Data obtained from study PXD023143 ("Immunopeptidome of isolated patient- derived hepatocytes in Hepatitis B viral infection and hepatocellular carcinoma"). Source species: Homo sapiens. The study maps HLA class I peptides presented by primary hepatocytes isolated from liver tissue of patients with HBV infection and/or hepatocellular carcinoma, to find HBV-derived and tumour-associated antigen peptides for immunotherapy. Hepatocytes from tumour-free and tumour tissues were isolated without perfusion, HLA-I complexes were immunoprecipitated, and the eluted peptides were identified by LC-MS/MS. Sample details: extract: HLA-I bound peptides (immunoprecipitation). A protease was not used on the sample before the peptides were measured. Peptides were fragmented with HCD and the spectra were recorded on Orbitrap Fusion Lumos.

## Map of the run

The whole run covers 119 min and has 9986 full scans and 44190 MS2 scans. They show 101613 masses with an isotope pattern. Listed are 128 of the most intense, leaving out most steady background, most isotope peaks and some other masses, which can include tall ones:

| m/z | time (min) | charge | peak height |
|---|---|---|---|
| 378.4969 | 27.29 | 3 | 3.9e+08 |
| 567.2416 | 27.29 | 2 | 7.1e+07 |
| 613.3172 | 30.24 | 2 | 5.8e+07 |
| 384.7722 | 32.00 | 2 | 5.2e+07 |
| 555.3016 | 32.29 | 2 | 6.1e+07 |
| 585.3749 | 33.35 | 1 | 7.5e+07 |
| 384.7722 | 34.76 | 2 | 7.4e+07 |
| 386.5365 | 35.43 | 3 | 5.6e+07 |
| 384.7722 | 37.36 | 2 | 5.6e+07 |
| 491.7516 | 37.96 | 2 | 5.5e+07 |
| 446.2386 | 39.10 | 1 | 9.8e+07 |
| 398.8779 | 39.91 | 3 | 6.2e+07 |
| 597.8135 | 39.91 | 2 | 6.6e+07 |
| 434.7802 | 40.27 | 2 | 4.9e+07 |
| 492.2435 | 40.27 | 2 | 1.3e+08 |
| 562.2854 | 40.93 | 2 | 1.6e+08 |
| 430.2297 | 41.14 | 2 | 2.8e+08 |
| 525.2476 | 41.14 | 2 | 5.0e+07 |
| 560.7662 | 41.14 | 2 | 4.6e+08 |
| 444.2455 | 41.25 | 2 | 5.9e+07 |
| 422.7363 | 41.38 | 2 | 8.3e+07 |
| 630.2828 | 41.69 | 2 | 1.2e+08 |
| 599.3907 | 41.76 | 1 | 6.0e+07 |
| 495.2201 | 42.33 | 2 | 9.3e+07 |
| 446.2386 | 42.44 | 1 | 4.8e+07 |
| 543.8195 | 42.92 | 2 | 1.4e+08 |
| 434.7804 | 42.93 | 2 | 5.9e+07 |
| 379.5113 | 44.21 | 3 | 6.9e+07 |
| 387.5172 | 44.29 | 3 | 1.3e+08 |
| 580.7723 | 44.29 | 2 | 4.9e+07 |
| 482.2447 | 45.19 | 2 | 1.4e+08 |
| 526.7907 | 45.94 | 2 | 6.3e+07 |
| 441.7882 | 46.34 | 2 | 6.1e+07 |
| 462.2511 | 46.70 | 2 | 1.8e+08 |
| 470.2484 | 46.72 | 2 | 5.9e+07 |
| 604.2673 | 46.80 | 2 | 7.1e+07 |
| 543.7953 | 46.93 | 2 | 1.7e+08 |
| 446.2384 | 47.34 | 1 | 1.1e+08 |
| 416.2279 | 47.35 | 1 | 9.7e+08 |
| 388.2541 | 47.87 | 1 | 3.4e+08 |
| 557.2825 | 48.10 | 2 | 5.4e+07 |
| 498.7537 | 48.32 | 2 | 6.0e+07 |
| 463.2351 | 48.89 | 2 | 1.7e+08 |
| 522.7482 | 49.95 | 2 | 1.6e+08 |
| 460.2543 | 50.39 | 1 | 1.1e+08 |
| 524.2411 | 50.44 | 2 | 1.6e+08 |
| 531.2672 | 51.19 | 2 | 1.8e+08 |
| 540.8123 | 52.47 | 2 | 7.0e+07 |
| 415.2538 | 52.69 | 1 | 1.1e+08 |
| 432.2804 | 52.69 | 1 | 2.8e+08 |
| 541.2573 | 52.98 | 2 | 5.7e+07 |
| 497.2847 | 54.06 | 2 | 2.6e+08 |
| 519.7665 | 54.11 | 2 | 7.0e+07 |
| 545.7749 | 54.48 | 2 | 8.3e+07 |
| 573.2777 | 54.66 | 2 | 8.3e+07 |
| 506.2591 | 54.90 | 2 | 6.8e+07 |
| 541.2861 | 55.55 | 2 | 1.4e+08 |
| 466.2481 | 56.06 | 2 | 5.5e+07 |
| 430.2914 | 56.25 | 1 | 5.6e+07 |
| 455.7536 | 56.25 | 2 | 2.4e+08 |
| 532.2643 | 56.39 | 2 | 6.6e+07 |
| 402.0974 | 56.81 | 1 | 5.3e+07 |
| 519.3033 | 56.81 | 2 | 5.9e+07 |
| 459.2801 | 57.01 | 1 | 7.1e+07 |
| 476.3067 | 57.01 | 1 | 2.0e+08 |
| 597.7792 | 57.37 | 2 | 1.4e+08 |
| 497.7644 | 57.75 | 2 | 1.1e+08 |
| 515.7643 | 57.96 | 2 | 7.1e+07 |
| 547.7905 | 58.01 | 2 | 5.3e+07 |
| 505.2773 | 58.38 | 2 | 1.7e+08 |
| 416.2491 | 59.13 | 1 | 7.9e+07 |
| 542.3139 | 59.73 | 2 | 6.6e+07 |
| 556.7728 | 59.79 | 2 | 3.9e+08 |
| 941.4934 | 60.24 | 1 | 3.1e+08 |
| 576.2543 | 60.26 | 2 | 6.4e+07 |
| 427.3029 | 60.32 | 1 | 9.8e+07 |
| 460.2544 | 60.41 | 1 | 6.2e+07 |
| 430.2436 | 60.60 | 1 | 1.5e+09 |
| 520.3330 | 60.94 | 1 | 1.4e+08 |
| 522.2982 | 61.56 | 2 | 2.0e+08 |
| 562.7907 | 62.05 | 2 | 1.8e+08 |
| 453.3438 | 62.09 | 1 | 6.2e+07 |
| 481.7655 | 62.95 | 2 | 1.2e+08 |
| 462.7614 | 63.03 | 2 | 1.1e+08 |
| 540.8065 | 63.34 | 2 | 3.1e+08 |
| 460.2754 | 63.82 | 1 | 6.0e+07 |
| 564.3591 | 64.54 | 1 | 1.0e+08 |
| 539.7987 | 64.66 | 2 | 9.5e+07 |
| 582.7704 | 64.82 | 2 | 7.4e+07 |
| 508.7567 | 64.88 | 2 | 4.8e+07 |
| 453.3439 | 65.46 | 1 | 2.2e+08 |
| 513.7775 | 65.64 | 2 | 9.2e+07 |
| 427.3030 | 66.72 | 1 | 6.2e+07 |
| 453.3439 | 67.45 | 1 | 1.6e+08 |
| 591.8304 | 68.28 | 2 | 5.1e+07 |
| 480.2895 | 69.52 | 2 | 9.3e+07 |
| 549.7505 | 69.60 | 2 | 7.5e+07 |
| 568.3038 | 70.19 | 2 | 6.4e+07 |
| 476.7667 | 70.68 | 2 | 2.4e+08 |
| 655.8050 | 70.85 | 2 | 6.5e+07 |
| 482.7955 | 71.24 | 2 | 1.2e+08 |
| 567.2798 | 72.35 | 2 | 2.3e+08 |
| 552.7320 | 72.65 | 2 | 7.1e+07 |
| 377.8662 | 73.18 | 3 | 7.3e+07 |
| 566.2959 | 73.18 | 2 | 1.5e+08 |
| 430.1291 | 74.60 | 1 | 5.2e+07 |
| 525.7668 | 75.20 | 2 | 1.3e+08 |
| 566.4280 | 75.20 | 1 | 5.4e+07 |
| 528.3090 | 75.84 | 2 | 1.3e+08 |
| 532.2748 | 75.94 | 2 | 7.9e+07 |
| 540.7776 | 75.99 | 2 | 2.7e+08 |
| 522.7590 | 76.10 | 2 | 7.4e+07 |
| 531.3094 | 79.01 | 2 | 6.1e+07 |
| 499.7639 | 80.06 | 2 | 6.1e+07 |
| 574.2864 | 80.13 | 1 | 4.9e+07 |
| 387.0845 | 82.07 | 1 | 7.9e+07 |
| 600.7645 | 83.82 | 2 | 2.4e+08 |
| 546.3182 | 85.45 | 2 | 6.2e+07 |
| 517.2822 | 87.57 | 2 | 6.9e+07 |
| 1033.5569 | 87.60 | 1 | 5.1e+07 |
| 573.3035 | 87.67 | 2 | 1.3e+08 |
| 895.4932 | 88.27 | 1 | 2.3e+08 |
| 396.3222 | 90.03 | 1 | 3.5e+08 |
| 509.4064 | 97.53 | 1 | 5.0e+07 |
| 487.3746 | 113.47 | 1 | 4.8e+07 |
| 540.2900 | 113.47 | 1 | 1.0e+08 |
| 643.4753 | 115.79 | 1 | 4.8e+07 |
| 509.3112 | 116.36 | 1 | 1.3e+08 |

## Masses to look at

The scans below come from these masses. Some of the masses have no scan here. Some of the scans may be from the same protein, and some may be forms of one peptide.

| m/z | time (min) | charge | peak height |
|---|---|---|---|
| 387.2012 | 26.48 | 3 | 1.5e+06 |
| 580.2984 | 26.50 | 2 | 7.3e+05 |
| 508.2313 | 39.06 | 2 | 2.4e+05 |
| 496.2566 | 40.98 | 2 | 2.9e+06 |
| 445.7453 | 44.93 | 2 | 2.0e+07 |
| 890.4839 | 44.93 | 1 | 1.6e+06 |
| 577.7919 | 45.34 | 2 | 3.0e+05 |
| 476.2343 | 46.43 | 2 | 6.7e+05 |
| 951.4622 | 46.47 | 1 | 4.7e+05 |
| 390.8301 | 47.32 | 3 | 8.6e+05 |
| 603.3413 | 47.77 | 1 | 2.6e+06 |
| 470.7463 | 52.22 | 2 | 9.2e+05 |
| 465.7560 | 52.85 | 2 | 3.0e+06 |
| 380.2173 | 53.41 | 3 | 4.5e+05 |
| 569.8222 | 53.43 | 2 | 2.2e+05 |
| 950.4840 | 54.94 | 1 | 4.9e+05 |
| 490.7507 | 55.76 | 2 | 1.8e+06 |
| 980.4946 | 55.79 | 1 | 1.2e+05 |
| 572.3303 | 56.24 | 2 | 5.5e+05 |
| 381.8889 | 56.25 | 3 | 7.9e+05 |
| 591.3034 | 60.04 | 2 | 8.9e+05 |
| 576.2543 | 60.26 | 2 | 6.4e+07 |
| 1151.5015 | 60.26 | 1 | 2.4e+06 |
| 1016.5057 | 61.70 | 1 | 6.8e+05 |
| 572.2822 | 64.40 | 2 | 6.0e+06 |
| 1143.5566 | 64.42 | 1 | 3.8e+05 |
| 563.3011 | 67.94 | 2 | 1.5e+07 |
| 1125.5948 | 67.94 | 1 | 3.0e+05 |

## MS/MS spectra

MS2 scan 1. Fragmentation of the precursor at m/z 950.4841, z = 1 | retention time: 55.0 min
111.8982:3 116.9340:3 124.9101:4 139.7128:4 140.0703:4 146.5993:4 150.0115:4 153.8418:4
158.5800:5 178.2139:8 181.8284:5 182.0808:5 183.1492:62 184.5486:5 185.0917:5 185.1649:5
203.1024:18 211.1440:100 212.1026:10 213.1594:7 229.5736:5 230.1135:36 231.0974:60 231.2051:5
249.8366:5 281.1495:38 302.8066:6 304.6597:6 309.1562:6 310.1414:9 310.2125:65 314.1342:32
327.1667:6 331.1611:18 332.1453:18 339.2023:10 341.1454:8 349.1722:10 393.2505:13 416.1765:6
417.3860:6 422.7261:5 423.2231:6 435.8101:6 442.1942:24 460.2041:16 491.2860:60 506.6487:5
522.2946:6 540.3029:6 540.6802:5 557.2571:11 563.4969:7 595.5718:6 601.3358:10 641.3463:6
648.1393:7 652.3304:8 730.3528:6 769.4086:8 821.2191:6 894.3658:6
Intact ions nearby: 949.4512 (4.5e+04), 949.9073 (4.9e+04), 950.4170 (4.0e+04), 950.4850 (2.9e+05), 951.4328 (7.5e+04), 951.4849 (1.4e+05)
First choice: TETQPIVY (prob. 0.99)
Fragment assignments:
ion	m/z
y1	182.0808
a2	203.1024
b2	231.0974
y2	281.1495
int(TQP-H2O)	309.1562
int(PIV)	310.2125
int(TQP)	327.1667
b3	332.1453
int(QPI)	339.2023
b4-H2O	442.1942
b4	460.2041
y4	491.2860
b5	557.2571
b6-H2O	652.3304
b7	769.4086

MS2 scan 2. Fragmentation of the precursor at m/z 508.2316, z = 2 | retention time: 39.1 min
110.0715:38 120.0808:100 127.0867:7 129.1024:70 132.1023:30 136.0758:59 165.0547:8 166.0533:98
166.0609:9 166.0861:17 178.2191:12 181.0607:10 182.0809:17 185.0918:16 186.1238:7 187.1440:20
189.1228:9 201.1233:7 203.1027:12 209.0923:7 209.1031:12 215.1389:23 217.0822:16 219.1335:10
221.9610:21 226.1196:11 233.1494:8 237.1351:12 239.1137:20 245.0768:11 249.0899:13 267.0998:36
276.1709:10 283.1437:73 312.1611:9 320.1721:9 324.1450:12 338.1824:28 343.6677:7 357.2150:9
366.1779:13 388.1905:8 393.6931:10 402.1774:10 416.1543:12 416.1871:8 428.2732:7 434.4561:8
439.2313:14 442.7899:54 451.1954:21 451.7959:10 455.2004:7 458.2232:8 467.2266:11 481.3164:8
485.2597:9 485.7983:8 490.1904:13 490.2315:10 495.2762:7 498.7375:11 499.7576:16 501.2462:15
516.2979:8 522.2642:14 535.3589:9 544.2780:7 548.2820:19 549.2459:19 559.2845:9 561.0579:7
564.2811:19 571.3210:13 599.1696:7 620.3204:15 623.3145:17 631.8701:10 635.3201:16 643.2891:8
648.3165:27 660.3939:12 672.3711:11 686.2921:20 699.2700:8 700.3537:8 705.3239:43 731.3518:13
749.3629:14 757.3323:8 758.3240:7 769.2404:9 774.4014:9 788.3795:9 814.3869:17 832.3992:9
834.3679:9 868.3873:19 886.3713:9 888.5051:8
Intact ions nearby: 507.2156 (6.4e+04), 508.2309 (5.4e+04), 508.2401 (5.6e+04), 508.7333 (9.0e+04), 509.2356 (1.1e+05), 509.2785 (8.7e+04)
First choice: FYTHVTTM(+15.99) (prob. 0.99)
Fragment assignments:
ion	m/z
imm(H)	110.0715
imm(F)	120.0808
imm(Y)	136.0758
y1	166.0533
y2-CH4SO	203.1027
y2-H2O	249.0899
y2	267.0998
a2	283.1437
int(THV-H2O)	320.1721
int(THV)	338.1824
b6-H2O++	366.1779
int(YTH)	402.1774
int(THVT)	439.2313
int(YTHV)	501.2462
b4	549.2459
a5	620.3204
b5	648.3165
y6	705.3239
b6-H2O	731.3518
b6	749.3629
b7-H2O	832.3992
y7	868.3873

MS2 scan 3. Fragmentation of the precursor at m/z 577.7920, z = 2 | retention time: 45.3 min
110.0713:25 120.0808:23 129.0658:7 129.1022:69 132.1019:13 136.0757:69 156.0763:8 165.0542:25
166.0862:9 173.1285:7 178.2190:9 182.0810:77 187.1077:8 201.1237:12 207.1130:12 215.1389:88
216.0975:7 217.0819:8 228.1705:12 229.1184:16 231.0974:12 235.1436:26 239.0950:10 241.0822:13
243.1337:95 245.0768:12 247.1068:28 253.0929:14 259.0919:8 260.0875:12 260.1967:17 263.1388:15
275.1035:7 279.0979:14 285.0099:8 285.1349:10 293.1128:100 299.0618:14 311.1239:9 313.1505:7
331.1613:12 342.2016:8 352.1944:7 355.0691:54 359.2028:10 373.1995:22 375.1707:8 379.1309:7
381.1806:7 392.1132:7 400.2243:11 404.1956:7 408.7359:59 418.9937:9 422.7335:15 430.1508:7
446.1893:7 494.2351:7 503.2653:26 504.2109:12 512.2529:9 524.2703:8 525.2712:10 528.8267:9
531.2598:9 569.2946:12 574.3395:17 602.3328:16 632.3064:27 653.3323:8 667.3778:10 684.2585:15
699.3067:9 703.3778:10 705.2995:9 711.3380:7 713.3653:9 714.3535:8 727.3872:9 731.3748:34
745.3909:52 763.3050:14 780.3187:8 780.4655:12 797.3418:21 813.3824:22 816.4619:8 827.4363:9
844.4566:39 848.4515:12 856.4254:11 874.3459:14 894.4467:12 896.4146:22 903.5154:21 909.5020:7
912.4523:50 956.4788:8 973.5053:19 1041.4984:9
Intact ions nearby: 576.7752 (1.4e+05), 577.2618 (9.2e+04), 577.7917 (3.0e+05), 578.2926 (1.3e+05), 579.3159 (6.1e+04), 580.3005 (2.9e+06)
First choice: LEVKM(+15.99)QVEY (prob. 0.99)
Fragment assignments:
ion	m/z
imm(Y)	136.0757
y1	182.0810
a2	215.1389
b2	243.1337
y2-H2O	293.1128
y2	311.1239
b3	342.2016
b6++	373.1995
int(M(+15.99)QV)	375.1707
int(KM(+15.99)Q)	404.1956
b7++	422.7335
int(VKM(+15.99)Q)	503.2653
int(M(+15.99)QVE)	504.2109
b6-H2O	727.3872
b6	745.3909
b7-CH4SO	780.4655
y6	813.3824
a7	816.4619
b7-NH3	827.4363
b7	844.4566
y7-CH4SO	848.4515
y7-H2O	894.4467
b8-CH4SO	909.5020
y7	912.4523
b8-NH3	956.4788
b8	973.5053
y8	1041.4984

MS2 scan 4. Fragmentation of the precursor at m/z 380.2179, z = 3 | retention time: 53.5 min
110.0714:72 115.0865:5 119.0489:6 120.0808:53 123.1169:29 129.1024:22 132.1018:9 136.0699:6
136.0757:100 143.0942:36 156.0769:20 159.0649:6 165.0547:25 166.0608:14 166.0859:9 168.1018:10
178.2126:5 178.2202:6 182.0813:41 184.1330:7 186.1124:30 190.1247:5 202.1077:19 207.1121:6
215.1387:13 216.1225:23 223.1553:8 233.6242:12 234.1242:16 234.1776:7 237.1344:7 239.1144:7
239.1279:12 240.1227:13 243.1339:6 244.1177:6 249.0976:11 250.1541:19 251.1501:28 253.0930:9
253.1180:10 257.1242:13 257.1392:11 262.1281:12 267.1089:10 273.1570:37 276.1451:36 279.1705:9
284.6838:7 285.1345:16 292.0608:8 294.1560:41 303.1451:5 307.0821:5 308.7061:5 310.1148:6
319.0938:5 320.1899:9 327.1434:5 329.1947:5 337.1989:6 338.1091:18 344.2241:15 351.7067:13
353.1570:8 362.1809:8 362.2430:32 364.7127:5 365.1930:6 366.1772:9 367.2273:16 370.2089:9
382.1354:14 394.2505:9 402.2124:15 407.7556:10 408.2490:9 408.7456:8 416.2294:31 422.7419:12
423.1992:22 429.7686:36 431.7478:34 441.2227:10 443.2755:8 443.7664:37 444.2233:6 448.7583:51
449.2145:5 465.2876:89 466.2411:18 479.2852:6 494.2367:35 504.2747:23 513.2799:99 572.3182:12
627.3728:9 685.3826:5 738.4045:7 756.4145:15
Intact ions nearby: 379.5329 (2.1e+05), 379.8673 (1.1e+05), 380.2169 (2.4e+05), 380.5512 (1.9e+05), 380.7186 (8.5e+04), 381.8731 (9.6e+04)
First choice: IEFRRIAAY (prob. 0.99)
Fragment assignments:
ion	m/z
imm(F)	120.0808
imm(Y)	136.0757
y1	182.0813
a2	215.1387
b2	243.1339
y2	253.1180
b5++	351.7067
b6++	408.2490
b7++	443.7664
y7++	448.7583
b8++	479.2852
y8-H2O++	504.2747
y8++	513.2799
b5-NH3	685.3826
Looks chimeric with: IHDGAAGVHFI (3+, m/z 379.53): y1 132.1018, b2 251.1501, y2 279.1705, b3 366.1772, y3 416.2294, b4 423.1992, b5 494.2367, y5 572.3182

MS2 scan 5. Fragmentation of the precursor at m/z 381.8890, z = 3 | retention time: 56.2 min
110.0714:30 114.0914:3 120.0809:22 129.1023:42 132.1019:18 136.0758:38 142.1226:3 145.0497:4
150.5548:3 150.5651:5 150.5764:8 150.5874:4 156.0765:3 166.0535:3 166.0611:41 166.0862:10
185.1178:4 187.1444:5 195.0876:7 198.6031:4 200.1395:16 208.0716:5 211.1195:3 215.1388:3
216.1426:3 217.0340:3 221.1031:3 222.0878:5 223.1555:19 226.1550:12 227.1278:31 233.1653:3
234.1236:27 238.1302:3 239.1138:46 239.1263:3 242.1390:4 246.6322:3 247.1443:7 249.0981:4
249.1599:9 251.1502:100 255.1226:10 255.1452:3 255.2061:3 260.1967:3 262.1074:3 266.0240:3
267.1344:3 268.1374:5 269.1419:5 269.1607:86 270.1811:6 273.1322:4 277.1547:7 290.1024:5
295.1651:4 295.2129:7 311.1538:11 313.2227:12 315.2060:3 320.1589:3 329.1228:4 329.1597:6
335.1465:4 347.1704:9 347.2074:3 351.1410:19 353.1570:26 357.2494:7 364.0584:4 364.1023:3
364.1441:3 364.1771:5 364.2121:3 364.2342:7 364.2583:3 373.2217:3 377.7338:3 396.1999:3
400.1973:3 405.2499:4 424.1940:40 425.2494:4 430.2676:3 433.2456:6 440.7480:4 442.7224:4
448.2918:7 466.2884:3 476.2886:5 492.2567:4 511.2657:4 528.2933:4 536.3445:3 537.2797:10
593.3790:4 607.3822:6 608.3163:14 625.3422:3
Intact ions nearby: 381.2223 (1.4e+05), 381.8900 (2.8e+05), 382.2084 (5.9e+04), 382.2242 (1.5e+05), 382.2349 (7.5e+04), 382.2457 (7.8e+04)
First choice: THNALAKIYI (prob. 0.99)
Fragment assignments:
ion	m/z
imm(H)	110.0714
y1-H2O	114.0914
y1	132.1019
imm(Y)	136.0758
a2	211.1195
b2-H2O	221.1031
b2	239.1138
b5++	269.1419
y2-H2O	277.1547
y2	295.1651
int(LAK)	313.2227
b3-H2O	335.1465
b3	353.1570
a4	396.1999
int(KIY)	405.2499
b4	424.1940
b8++	425.2494
int(AKIY)	476.2886
y4	536.3445
b5	537.2797
y5	607.3822
b6	608.3163

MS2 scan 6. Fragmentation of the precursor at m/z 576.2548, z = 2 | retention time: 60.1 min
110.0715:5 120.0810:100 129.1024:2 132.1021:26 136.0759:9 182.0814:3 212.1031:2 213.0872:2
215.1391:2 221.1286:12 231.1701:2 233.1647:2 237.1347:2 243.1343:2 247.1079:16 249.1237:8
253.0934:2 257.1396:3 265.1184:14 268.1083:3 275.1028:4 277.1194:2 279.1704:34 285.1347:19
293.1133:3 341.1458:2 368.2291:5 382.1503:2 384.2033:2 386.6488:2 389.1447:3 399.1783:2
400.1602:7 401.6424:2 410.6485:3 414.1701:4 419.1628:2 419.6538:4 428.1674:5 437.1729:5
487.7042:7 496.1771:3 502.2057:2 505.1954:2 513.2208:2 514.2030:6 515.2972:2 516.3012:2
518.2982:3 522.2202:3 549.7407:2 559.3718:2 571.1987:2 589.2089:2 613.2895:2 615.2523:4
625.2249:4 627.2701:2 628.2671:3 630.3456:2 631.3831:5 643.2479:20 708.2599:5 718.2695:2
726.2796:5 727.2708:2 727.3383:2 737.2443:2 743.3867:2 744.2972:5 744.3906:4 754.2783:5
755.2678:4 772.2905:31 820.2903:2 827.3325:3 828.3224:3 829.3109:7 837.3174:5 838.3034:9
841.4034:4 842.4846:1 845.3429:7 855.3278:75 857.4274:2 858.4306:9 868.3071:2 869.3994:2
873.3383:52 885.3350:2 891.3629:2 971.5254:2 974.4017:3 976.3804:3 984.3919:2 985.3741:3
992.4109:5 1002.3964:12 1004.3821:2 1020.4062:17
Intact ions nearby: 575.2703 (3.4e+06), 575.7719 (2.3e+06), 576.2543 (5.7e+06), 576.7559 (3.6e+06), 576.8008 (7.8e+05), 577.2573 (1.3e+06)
First choice: FHDNEETFL (prob. 0.99)
Fragment assignments:
ion	m/z
imm(H)	110.0715
imm(F)	120.0810
y1	132.1021
int(TF-CO)	221.1286
int(TF)	249.1237
int(HD)	253.0934
a2	257.1396
y2	279.1704
b2	285.1347
b3-H2O	382.1503
b6++	386.6488
b3	400.1602
b7-H2O++	428.1674
b7++	437.1729
int(HDNE)	496.1771
b4	514.2030
a5	615.2523
b5	643.2479
a6	744.2972
b6-H2O	754.2783
b6-NH3	755.2678
b6	772.2905
a7	845.3429
b7-H2O	855.3278
b7	873.3383
a8	992.4109
b8-H2O	1002.3964
b8	1020.4062
Looks chimeric with: EYNNNFHVL (2+, m/z 575.27): y2 231.1701, b2 293.1133, y3 368.2291, y4 515.2972, y6 743.3867, y7 857.4274

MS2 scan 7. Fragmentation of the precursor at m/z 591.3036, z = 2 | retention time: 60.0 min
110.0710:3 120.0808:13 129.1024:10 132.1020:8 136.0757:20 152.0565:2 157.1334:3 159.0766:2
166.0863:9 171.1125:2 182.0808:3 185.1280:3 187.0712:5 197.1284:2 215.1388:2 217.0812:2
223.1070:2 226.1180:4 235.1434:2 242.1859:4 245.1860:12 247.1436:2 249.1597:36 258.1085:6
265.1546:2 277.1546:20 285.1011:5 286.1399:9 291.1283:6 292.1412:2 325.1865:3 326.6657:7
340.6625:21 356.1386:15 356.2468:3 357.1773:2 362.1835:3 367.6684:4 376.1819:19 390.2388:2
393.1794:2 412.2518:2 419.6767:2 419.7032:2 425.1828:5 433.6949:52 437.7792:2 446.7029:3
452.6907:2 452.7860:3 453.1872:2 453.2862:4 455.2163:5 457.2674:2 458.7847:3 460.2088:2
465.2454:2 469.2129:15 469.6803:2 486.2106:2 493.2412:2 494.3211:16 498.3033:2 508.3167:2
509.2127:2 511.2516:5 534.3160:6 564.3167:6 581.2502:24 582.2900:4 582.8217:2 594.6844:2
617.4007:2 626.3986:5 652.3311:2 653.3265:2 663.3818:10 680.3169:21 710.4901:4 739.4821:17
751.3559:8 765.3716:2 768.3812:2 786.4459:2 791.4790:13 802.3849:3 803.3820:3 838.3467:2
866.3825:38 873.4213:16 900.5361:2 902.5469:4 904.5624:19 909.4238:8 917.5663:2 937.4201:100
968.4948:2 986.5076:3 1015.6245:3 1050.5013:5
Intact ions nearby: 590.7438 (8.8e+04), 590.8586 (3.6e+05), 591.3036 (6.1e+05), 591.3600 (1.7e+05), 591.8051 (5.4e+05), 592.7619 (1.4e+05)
First choice: M(+15.99)HAPQVADAIL (prob. 0.99)
Fragment assignments:
ion	m/z
imm(H)	110.0710
y1	132.1020
int(AI-CO)	157.1334
int(AD-CO)	159.0766
int(VA)	171.1125
int(AI)	185.1280
int(AD)	187.0712
int(PQ)	226.1180
y2	245.1860
int(ADA)	258.1085
b2	285.1011
int(VAD)	286.1399
b5++	291.1283
b3-CH4SO	292.1412
int(PQV)	325.1865
b6++	340.6625
b3	356.1386
int(VADA)	357.1773
b7-NH3++	367.6684
b7++	376.1819
b8-NH3++	425.1828
b8++	433.6949
b4	453.1872
b9-H2O++	460.2088
b9++	469.2129
int(PQVAD)	511.2516
b5	581.2502
int(PQVADA)	582.2900
b6	680.3169
b7	751.3559
b8-CH4SO	802.3849
b8	866.3825
b9-CH4SO	873.4213
a9	909.4238
b9	937.4201
b10-CH4SO	986.5076
b10	1050.5013
Looks chimeric with: LYLKVKGNVF (2+, m/z 590.86): y1 166.0863, y2 265.1546, b2 277.1546, b3 390.2388, y5 564.3167, b5 617.4007, y6 663.3818, y7 791.4790, y8 904.5624, b9 1015.6245

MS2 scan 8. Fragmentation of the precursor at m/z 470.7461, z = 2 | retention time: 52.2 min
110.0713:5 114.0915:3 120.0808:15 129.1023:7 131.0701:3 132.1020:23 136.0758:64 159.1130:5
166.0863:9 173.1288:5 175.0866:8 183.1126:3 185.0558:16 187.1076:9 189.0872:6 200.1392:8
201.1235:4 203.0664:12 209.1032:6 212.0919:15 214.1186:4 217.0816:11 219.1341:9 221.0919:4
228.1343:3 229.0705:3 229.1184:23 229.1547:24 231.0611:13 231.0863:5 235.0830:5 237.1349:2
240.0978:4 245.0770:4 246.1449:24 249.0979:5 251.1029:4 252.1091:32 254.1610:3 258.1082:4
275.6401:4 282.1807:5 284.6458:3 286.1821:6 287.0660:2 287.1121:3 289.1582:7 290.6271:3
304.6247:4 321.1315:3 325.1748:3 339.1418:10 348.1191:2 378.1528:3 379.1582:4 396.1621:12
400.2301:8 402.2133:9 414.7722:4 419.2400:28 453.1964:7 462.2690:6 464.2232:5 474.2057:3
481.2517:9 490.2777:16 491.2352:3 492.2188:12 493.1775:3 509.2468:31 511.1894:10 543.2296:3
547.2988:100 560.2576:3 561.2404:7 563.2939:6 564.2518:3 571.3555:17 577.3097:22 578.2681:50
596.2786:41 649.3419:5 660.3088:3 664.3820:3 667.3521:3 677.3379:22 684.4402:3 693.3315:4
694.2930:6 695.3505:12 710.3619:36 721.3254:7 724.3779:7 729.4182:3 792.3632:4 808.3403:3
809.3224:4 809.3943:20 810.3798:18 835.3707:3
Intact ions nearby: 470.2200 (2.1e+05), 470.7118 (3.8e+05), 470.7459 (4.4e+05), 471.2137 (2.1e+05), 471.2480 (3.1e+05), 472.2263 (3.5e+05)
First choice: NHSGISVNI (prob. 0.99)
Fragment assignments:
ion	m/z
imm(H)	110.0713
y1-H2O	114.0915
y1	132.1020
y2-H2O	228.1343
y2-NH3	229.1184
b2-NH3	235.0830
y2	246.1449
b2	252.1091
b3-H2O	321.1315
b3	339.1418
b4-H2O	378.1528
b4	396.1621
a5	481.2517
b5-H2O	491.2352
b5-NH3	492.2188
b5	509.2468
b6-H2O	578.2681
b6	596.2786
a7	667.3521
b7-H2O	677.3379
b7	695.3505
b8-NH3	792.3632
b8	809.3943

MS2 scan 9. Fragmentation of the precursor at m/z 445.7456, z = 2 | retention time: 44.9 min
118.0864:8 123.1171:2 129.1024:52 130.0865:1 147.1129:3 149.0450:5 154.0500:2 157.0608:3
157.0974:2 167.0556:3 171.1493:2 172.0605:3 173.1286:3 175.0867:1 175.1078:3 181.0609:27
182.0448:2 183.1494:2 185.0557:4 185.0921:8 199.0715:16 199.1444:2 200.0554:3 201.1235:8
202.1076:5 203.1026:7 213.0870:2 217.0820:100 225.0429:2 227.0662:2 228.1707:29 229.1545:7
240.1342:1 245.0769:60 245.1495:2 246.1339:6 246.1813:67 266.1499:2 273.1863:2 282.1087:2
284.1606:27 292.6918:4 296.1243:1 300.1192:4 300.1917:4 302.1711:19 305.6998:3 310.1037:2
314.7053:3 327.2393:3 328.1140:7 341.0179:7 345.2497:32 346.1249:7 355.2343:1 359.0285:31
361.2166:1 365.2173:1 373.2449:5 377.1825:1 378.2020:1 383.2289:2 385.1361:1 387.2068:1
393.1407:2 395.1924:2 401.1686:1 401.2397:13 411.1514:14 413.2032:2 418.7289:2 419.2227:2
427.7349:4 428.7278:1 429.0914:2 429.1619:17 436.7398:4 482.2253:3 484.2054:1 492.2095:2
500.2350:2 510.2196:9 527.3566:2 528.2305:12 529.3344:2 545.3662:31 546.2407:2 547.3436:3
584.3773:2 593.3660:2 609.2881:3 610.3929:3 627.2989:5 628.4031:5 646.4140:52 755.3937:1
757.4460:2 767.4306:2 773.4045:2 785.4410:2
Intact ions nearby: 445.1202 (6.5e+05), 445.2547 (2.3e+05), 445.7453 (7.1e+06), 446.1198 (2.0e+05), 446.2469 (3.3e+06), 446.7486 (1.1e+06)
First choice: DETTVVKV (prob. 0.99)
Fragment assignments:
ion	m/z
y1	118.0864
int(VV-CO)	171.1493
int(TV-CO)	173.1286
int(TT-CO)	175.1078
int(TT-H2O)	185.0921
int(VV)	199.1444
int(TV)	201.1235
int(TT)	203.1026
a2	217.0820
b2-H2O	227.0662
y2-H2O	228.1707
y2-NH3	229.1545
b2	245.0769
y2	246.1813
y5++	273.1863
int(TTV-H2O)	284.1606
int(TVV)	300.1917
int(TTV)	302.1711
y6-H2O++	314.7053
y3-H2O	327.2393
b3-H2O	328.1140
y3	345.2497
b3	346.1249
b7-H2O++	378.2020
b7++	387.2068
int(TTVV)	401.2397
b4-H2O	429.1619
p-H2O++	436.7398
y5-H2O	527.3566
b5-H2O	528.2305
y5	545.3662
b5	546.2407
b6-H2O	627.2989
y6-H2O	628.4031
y6	646.4140
b7-H2O	755.3937
y7-H2O	757.4460
b7	773.4045

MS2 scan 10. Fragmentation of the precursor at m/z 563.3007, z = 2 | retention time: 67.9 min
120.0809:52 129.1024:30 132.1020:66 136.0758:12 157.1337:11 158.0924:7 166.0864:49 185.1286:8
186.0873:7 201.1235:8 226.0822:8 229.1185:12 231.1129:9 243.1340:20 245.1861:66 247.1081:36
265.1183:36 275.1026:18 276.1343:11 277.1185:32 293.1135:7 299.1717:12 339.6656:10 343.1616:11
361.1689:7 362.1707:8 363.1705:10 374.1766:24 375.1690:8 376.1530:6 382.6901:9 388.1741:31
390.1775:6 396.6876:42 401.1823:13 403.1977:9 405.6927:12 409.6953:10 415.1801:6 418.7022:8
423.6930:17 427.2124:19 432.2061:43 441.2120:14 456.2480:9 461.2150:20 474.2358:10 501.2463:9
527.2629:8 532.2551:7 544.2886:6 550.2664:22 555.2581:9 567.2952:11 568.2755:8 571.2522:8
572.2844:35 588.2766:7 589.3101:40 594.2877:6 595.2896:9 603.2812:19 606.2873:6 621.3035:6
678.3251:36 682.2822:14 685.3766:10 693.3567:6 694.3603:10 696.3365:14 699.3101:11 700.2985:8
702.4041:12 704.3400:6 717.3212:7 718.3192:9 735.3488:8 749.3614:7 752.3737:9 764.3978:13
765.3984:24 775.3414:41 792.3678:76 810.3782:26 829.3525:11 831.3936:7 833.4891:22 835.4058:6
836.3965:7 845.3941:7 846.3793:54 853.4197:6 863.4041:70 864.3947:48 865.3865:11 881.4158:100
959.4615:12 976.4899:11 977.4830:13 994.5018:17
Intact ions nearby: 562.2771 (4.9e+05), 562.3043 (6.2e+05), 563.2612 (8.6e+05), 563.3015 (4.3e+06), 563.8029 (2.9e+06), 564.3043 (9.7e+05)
First choice: EYKFQNALL (prob. 0.99)
Fragment assignments:
ion	m/z
imm(F)	120.0809
y1	132.1020
imm(Y)	136.0758
int(AL-CO)	157.1337
int(NA-CO)	158.0924
int(AL)	185.1286
int(NA)	186.0873
y2	245.1861
a2	265.1183
b2-H2O	275.1026
int(FQ)	276.1343
b2	293.1135
int(NAL)	299.1717
b5-H2O++	339.6656
int(FQN)	390.1775
b6-H2O++	396.6876
b3-H2O	403.1977
b6++	405.6927
b7-H2O++	432.2061
b7++	441.2120
int(FQNA)	461.2150
b4-H2O	550.2664
int(YKFQ)	567.2952
b4	568.2755
b5-H2O	678.3251
b5	696.3365
b6-H2O	792.3678
b6	810.3782
y7	833.4891
a7	853.4197
b7-H2O	863.4041
b7-NH3	864.3947
b7	881.4158
b8-H2O	976.4899
b8	994.5018

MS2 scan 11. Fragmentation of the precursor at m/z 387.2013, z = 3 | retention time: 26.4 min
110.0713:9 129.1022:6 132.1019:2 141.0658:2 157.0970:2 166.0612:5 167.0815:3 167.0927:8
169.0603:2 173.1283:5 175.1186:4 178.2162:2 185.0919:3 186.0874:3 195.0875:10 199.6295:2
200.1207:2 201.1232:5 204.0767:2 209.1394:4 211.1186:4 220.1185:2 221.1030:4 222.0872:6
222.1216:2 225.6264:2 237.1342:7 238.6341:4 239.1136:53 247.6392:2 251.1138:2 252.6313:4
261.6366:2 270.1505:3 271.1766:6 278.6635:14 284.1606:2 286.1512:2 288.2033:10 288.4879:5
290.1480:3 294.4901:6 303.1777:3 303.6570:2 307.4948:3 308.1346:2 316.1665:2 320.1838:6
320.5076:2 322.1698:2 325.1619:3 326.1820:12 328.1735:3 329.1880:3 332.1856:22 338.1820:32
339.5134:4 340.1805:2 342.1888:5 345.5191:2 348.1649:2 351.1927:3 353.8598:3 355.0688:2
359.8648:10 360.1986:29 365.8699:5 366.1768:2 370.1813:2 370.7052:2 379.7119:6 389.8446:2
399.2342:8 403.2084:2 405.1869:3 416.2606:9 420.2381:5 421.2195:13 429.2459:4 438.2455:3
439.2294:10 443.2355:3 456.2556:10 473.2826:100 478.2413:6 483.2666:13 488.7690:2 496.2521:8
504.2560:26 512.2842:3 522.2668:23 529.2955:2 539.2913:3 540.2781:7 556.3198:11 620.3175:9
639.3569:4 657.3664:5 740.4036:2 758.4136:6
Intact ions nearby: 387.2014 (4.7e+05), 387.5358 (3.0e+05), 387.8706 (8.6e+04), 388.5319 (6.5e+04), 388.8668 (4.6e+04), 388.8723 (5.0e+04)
First choice: THVTTM(+15.99)GQRL (prob. 0.99)
Fragment assignments:
ion	m/z
imm(H)	110.0713
y1	132.1019
int(VT-CO)	173.1283
int(GQ)	186.0874
y3-NH3++	200.1207
int(VT)	201.1232
int(HV-CO)	209.1394
a2	211.1186
b4++	220.1185
b2-H2O	221.1030
int(HV)	237.1342
b2	239.1136
b5-H2O++	261.6366
y2-NH3	271.1766
y2	288.2033
b3	338.1820
int(GQR)	342.1888
p-CH4SO+++	365.8699
y3-NH3	399.2342
y3	416.2606
b4-H2O	421.2195
b4	439.2294
y4-NH3	456.2556
y4	473.2826
a5	512.2842
b5-H2O	522.2668
b5	540.2781
y5-CH4SO	556.3198
y5	620.3175
y6-CH4SO	657.3664
y7-CH4SO	758.4136

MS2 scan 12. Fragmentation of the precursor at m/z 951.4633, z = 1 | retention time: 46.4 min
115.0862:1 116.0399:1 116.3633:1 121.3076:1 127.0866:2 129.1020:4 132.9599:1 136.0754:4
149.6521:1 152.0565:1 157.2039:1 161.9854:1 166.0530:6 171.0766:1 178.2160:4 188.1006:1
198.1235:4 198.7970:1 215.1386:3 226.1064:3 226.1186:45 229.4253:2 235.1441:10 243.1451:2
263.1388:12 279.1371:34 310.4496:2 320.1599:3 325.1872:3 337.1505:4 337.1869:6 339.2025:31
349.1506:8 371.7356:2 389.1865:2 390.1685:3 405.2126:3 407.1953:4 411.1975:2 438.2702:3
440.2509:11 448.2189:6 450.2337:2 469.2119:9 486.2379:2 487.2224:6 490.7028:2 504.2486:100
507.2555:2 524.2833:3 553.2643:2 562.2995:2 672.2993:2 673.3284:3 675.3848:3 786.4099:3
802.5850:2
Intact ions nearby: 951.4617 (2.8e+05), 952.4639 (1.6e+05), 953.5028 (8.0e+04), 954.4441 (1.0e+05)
First choice: VYGQPQLM(+15.99) (prob. 0.99)
Fragment assignments:
ion	m/z
imm(Y)	136.0754
y1	166.0530
int(QP-CO)	198.1235
y2-CH4SO	215.1386
int(QP)	226.1186
a2	235.1441
b2	263.1388
y2	279.1371
b3	320.1599
int(PQL)	339.2025
int(YGQ)	349.1506
y3-H2O	389.1865
y3	407.1953
int(GQPQ)	411.1975
y4-CH4SO	440.2509
b4	448.2189
y4-H2O	486.2379
y4-NH3	487.2224
y4	504.2486
y6-NH3	672.2993
b6	673.3284
b7	786.4099

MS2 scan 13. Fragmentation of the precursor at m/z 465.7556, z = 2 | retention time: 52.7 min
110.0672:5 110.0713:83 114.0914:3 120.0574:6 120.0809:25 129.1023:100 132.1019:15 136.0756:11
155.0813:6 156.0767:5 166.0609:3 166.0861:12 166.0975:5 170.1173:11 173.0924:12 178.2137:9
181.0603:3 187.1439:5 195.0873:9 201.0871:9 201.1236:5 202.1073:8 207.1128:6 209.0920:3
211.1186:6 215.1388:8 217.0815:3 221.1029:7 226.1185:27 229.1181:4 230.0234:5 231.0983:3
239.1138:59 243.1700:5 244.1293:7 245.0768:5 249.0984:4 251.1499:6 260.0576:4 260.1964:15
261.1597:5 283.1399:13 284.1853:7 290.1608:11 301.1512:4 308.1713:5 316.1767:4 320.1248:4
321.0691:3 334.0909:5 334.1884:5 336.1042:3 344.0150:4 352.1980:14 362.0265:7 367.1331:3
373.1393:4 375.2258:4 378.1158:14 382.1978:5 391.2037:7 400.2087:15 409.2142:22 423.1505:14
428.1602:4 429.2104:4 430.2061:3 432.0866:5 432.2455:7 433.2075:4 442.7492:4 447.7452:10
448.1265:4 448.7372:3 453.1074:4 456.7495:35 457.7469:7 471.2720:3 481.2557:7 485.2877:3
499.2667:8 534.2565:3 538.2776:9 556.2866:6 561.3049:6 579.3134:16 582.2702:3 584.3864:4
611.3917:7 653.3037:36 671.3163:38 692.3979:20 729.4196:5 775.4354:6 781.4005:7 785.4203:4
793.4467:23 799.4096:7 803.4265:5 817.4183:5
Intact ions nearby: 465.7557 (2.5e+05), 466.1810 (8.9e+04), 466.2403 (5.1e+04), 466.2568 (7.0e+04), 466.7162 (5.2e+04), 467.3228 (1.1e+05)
First choice: HTLFGDKL (prob. 0.99)
Fragment assignments:
ion	m/z
imm(H)	110.0713
y1-H2O	114.0914
imm(F)	120.0809
y1	132.1019
int(TL-CO)	187.1439
a2	211.1186
int(TL)	215.1388
b2-H2O	221.1029
b2	239.1138
y2-NH3	243.1700
int(DK)	244.1293
y2	260.1964
int(LF)	261.1597
y5++	290.1608
int(GDK)	301.1512
int(FGD)	320.1248
b3-H2O	334.1884
b3	352.1980
y3	375.2258
b7-H2O++	391.2037
b7++	400.2087
y4	432.2455
int(LFGD)	433.2075
p-H2O++	456.7495
a4	471.2720
b4-H2O	481.2557
b4	499.2667
b5-H2O	538.2776
b5	556.2866
y5-H2O	561.3049
y5	579.3134
b6-H2O	653.3037
b6	671.3163
y6	692.3979
y7-H2O	775.4354
b7-H2O	781.4005
y7	793.4467
b7	799.4096

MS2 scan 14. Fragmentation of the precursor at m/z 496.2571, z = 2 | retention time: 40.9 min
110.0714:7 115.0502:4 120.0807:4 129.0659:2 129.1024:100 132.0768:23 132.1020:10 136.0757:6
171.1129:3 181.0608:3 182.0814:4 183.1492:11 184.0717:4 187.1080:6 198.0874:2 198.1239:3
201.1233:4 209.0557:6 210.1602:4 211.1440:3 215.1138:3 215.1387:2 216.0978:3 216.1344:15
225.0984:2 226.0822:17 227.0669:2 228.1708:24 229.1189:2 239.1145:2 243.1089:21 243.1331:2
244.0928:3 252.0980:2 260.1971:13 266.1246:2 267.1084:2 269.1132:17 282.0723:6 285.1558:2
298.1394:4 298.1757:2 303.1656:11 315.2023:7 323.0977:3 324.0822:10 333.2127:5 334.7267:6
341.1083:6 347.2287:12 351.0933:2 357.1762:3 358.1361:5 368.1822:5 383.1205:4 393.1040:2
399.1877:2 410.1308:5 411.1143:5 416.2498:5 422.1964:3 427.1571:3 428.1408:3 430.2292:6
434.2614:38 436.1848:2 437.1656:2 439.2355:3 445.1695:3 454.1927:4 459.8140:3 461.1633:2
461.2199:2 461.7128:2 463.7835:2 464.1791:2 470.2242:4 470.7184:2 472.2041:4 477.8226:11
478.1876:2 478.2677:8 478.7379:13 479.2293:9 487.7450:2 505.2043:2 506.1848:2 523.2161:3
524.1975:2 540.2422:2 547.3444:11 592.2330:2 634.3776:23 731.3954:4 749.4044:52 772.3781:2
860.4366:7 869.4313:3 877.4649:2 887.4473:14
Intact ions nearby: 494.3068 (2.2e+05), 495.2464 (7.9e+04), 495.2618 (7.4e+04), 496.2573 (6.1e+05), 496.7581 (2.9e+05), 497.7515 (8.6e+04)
First choice: NQDSISSKL (prob. 0.99)
Fragment assignments:
ion	m/z
y1	132.1020
a2	215.1138
b2-H2O	225.0984
b2-NH3	226.0822
b2	243.1089
y2	260.1971
int(SSK-H2O)	285.1558
int(SSK)	303.1656
b3-NH3	341.1083
y3	347.2287
b3	358.1361
y4-H2O	416.2498
b8-NH3++	422.1964
b4-H2O	427.1571
b4-NH3	428.1408
y8-H2O++	430.2292
y4	434.2614
y8++	439.2355
b4	445.1695
p-NH3++	487.7450
b5-H2O	540.2422
y5	547.3444
y6	634.3776
y7-H2O	731.3954
y7	749.4044
y8-NH3	860.4366
y8	877.4649

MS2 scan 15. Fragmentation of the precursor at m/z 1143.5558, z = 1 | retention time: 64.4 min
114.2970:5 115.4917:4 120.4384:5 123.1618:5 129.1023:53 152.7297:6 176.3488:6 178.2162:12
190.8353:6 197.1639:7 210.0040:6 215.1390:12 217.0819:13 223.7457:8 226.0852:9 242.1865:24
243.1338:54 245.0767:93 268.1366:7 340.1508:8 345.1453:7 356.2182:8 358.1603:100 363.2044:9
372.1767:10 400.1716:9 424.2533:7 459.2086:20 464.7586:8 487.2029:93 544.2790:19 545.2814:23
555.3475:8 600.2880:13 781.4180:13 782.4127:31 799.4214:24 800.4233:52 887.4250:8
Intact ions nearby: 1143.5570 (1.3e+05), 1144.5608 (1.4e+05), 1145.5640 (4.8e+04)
First choice: DELEIKAYY (prob. 0.99)
Fragment assignments:
ion	m/z
int(EL-CO)	215.1390
a2	217.0819
int(IK)	242.1865
int(EL)	243.1338
b2	245.0767
y2	345.1453
int(LEI)	356.2182
b3	358.1603
int(KAY)	363.2044
int(ELE)	372.1767
a4	459.2086
b4	487.2029
y4	544.2790
b5	600.2880
b7-H2O	781.4180
b7	799.4214

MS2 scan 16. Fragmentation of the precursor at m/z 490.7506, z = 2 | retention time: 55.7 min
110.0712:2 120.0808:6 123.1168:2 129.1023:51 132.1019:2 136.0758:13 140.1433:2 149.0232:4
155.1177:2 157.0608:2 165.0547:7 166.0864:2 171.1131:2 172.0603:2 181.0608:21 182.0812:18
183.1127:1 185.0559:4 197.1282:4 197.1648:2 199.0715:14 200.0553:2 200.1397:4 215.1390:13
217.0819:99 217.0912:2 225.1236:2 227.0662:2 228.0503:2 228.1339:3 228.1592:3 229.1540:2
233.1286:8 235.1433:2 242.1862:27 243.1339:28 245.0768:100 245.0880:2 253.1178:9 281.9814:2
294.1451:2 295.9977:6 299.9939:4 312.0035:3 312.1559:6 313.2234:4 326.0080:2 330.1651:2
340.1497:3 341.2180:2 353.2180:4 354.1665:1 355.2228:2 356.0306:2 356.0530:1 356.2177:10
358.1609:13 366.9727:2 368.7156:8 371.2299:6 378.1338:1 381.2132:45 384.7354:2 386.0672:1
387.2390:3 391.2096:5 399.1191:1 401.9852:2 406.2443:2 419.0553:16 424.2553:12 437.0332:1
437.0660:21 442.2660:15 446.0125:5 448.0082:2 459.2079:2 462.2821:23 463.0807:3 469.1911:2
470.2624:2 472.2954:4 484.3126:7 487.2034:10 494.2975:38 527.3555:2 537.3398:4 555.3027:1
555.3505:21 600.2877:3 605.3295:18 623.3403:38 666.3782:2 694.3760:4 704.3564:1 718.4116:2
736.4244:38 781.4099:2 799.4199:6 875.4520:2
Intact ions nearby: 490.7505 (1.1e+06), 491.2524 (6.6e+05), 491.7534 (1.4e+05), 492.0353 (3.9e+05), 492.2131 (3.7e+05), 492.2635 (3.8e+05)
Compared with scan 15, this peptide measures about 163.06 Da lighter. The peaks in common include that scan's b2, b3, b4, b5 and b7. Moved by the same mass: scan 15's y2 to 182.0812 (y1 here), y4 to 381.2132 (y3 here).
First choice: DELEIKAY (prob. 0.99)
Fragment assignments:
ion	m/z
imm(Y)	136.0758
y1	182.0812
int(KA)	200.1397
int(EL-CO)	215.1390
a2	217.0819
int(EL-H2O)	225.1236
b2-H2O	227.0662
int(IK)	242.1862
int(EL)	243.1339
b2	245.0768
y2	253.1178
int(IKA)	313.2234
a3	330.1651
b3-H2O	340.1497
int(EIK-H2O)	353.2180
int(LEI)	356.2177
b3	358.1609
y6++	368.7156
int(EIK)	371.2299
y3	381.2132
b7-H2O++	391.2096
int(EIKA)	442.2660
a4	459.2079
b4-H2O	469.1911
int(LEIK)	484.3126
b4	487.2034
y4	494.2975
b5	600.2877
y5-H2O	605.3295
y5	623.3403
y6-H2O	718.4116
y6	736.4244
b7-H2O	781.4099
b7	799.4199

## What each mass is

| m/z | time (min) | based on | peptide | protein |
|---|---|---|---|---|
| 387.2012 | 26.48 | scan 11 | THVTTM(+15.99)GQRL | SLC43A1 |
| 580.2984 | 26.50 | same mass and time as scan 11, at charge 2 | THVTTM(+15.99)GQRL | SLC43A1 |
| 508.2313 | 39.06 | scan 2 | FYTHVTTM(+15.99) | SLC43A1 |
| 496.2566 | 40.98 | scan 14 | NQDSISSKL | ALB |
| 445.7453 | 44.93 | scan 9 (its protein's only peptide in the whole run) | DETTVVKV | SERPINA6 (rests on one peptide) |
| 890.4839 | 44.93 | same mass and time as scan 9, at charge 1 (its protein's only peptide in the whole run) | DETTVVKV | SERPINA6 (rests on one peptide) |
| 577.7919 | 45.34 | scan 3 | LEVKM(+15.99)QVEY | INTS11 |
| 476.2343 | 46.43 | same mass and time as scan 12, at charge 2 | VYGQPQLM(+15.99) | CLTC |
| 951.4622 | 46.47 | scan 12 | VYGQPQLM(+15.99) | CLTC |
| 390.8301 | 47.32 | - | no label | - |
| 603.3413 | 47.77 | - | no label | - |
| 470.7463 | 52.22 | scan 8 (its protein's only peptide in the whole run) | NHSGISVNI | SLC17A9 (rests on one peptide) |
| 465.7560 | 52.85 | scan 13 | HTLFGDKL | ALB |
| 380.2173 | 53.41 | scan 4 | IEFRRIAAY | CLTC |
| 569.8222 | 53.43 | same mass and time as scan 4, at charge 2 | IEFRRIAAY | CLTC |
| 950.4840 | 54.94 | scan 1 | TETQPIVY | CLTC |
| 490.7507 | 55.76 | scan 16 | DELEIKAY | INTS11 |
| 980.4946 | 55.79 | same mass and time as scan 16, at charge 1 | DELEIKAY | INTS11 |
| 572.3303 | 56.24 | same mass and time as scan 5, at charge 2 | THNALAKIYI | CLTC (or a close relative) |
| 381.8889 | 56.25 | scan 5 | THNALAKIYI | CLTC (or a close relative) |
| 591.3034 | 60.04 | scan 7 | M(+15.99)HAPQVADAIL | CLTC |
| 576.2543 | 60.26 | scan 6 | FHDNEETFL | ALB |
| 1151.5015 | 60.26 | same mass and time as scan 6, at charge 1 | FHDNEETFL | ALB |
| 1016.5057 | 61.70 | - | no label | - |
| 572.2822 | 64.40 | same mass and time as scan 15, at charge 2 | DELEIKAYY | INTS11 |
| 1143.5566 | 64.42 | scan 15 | DELEIKAYY | INTS11 |
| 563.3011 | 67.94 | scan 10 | EYKFQNALL | ALB |
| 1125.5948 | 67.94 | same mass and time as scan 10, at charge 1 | EYKFQNALL | ALB |

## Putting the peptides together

- Scans 1, 4, 5, 7 and 12: 5 peptides of Clathrin heavy chain 1 (CLTC, Q00610). These scans cover residues 590-600, 875-884, 1505-1513 and 1627-1640 of its 1675 residues. 1 of the peptides could also come from a close relative.
- Scans 2 and 11: 2 peptides of Large neutral amino acids transporter small subunit 3 (SLC43A1, O75387). These scans cover residues 250-261 of its 559 residues.
- Scans 3, 15 and 16: 3 peptides of Integrator complex subunit 11 (INTS11, Q5TA45). These scans cover residues 146-154 and 378-386 of its 600 residues.
- Scans 6, 10, 13 and 14: 4 peptides of Albumin (ALB, P02768). These scans cover residues 91-98, 151-159, 291-299 and 424-432 of its 609 residues.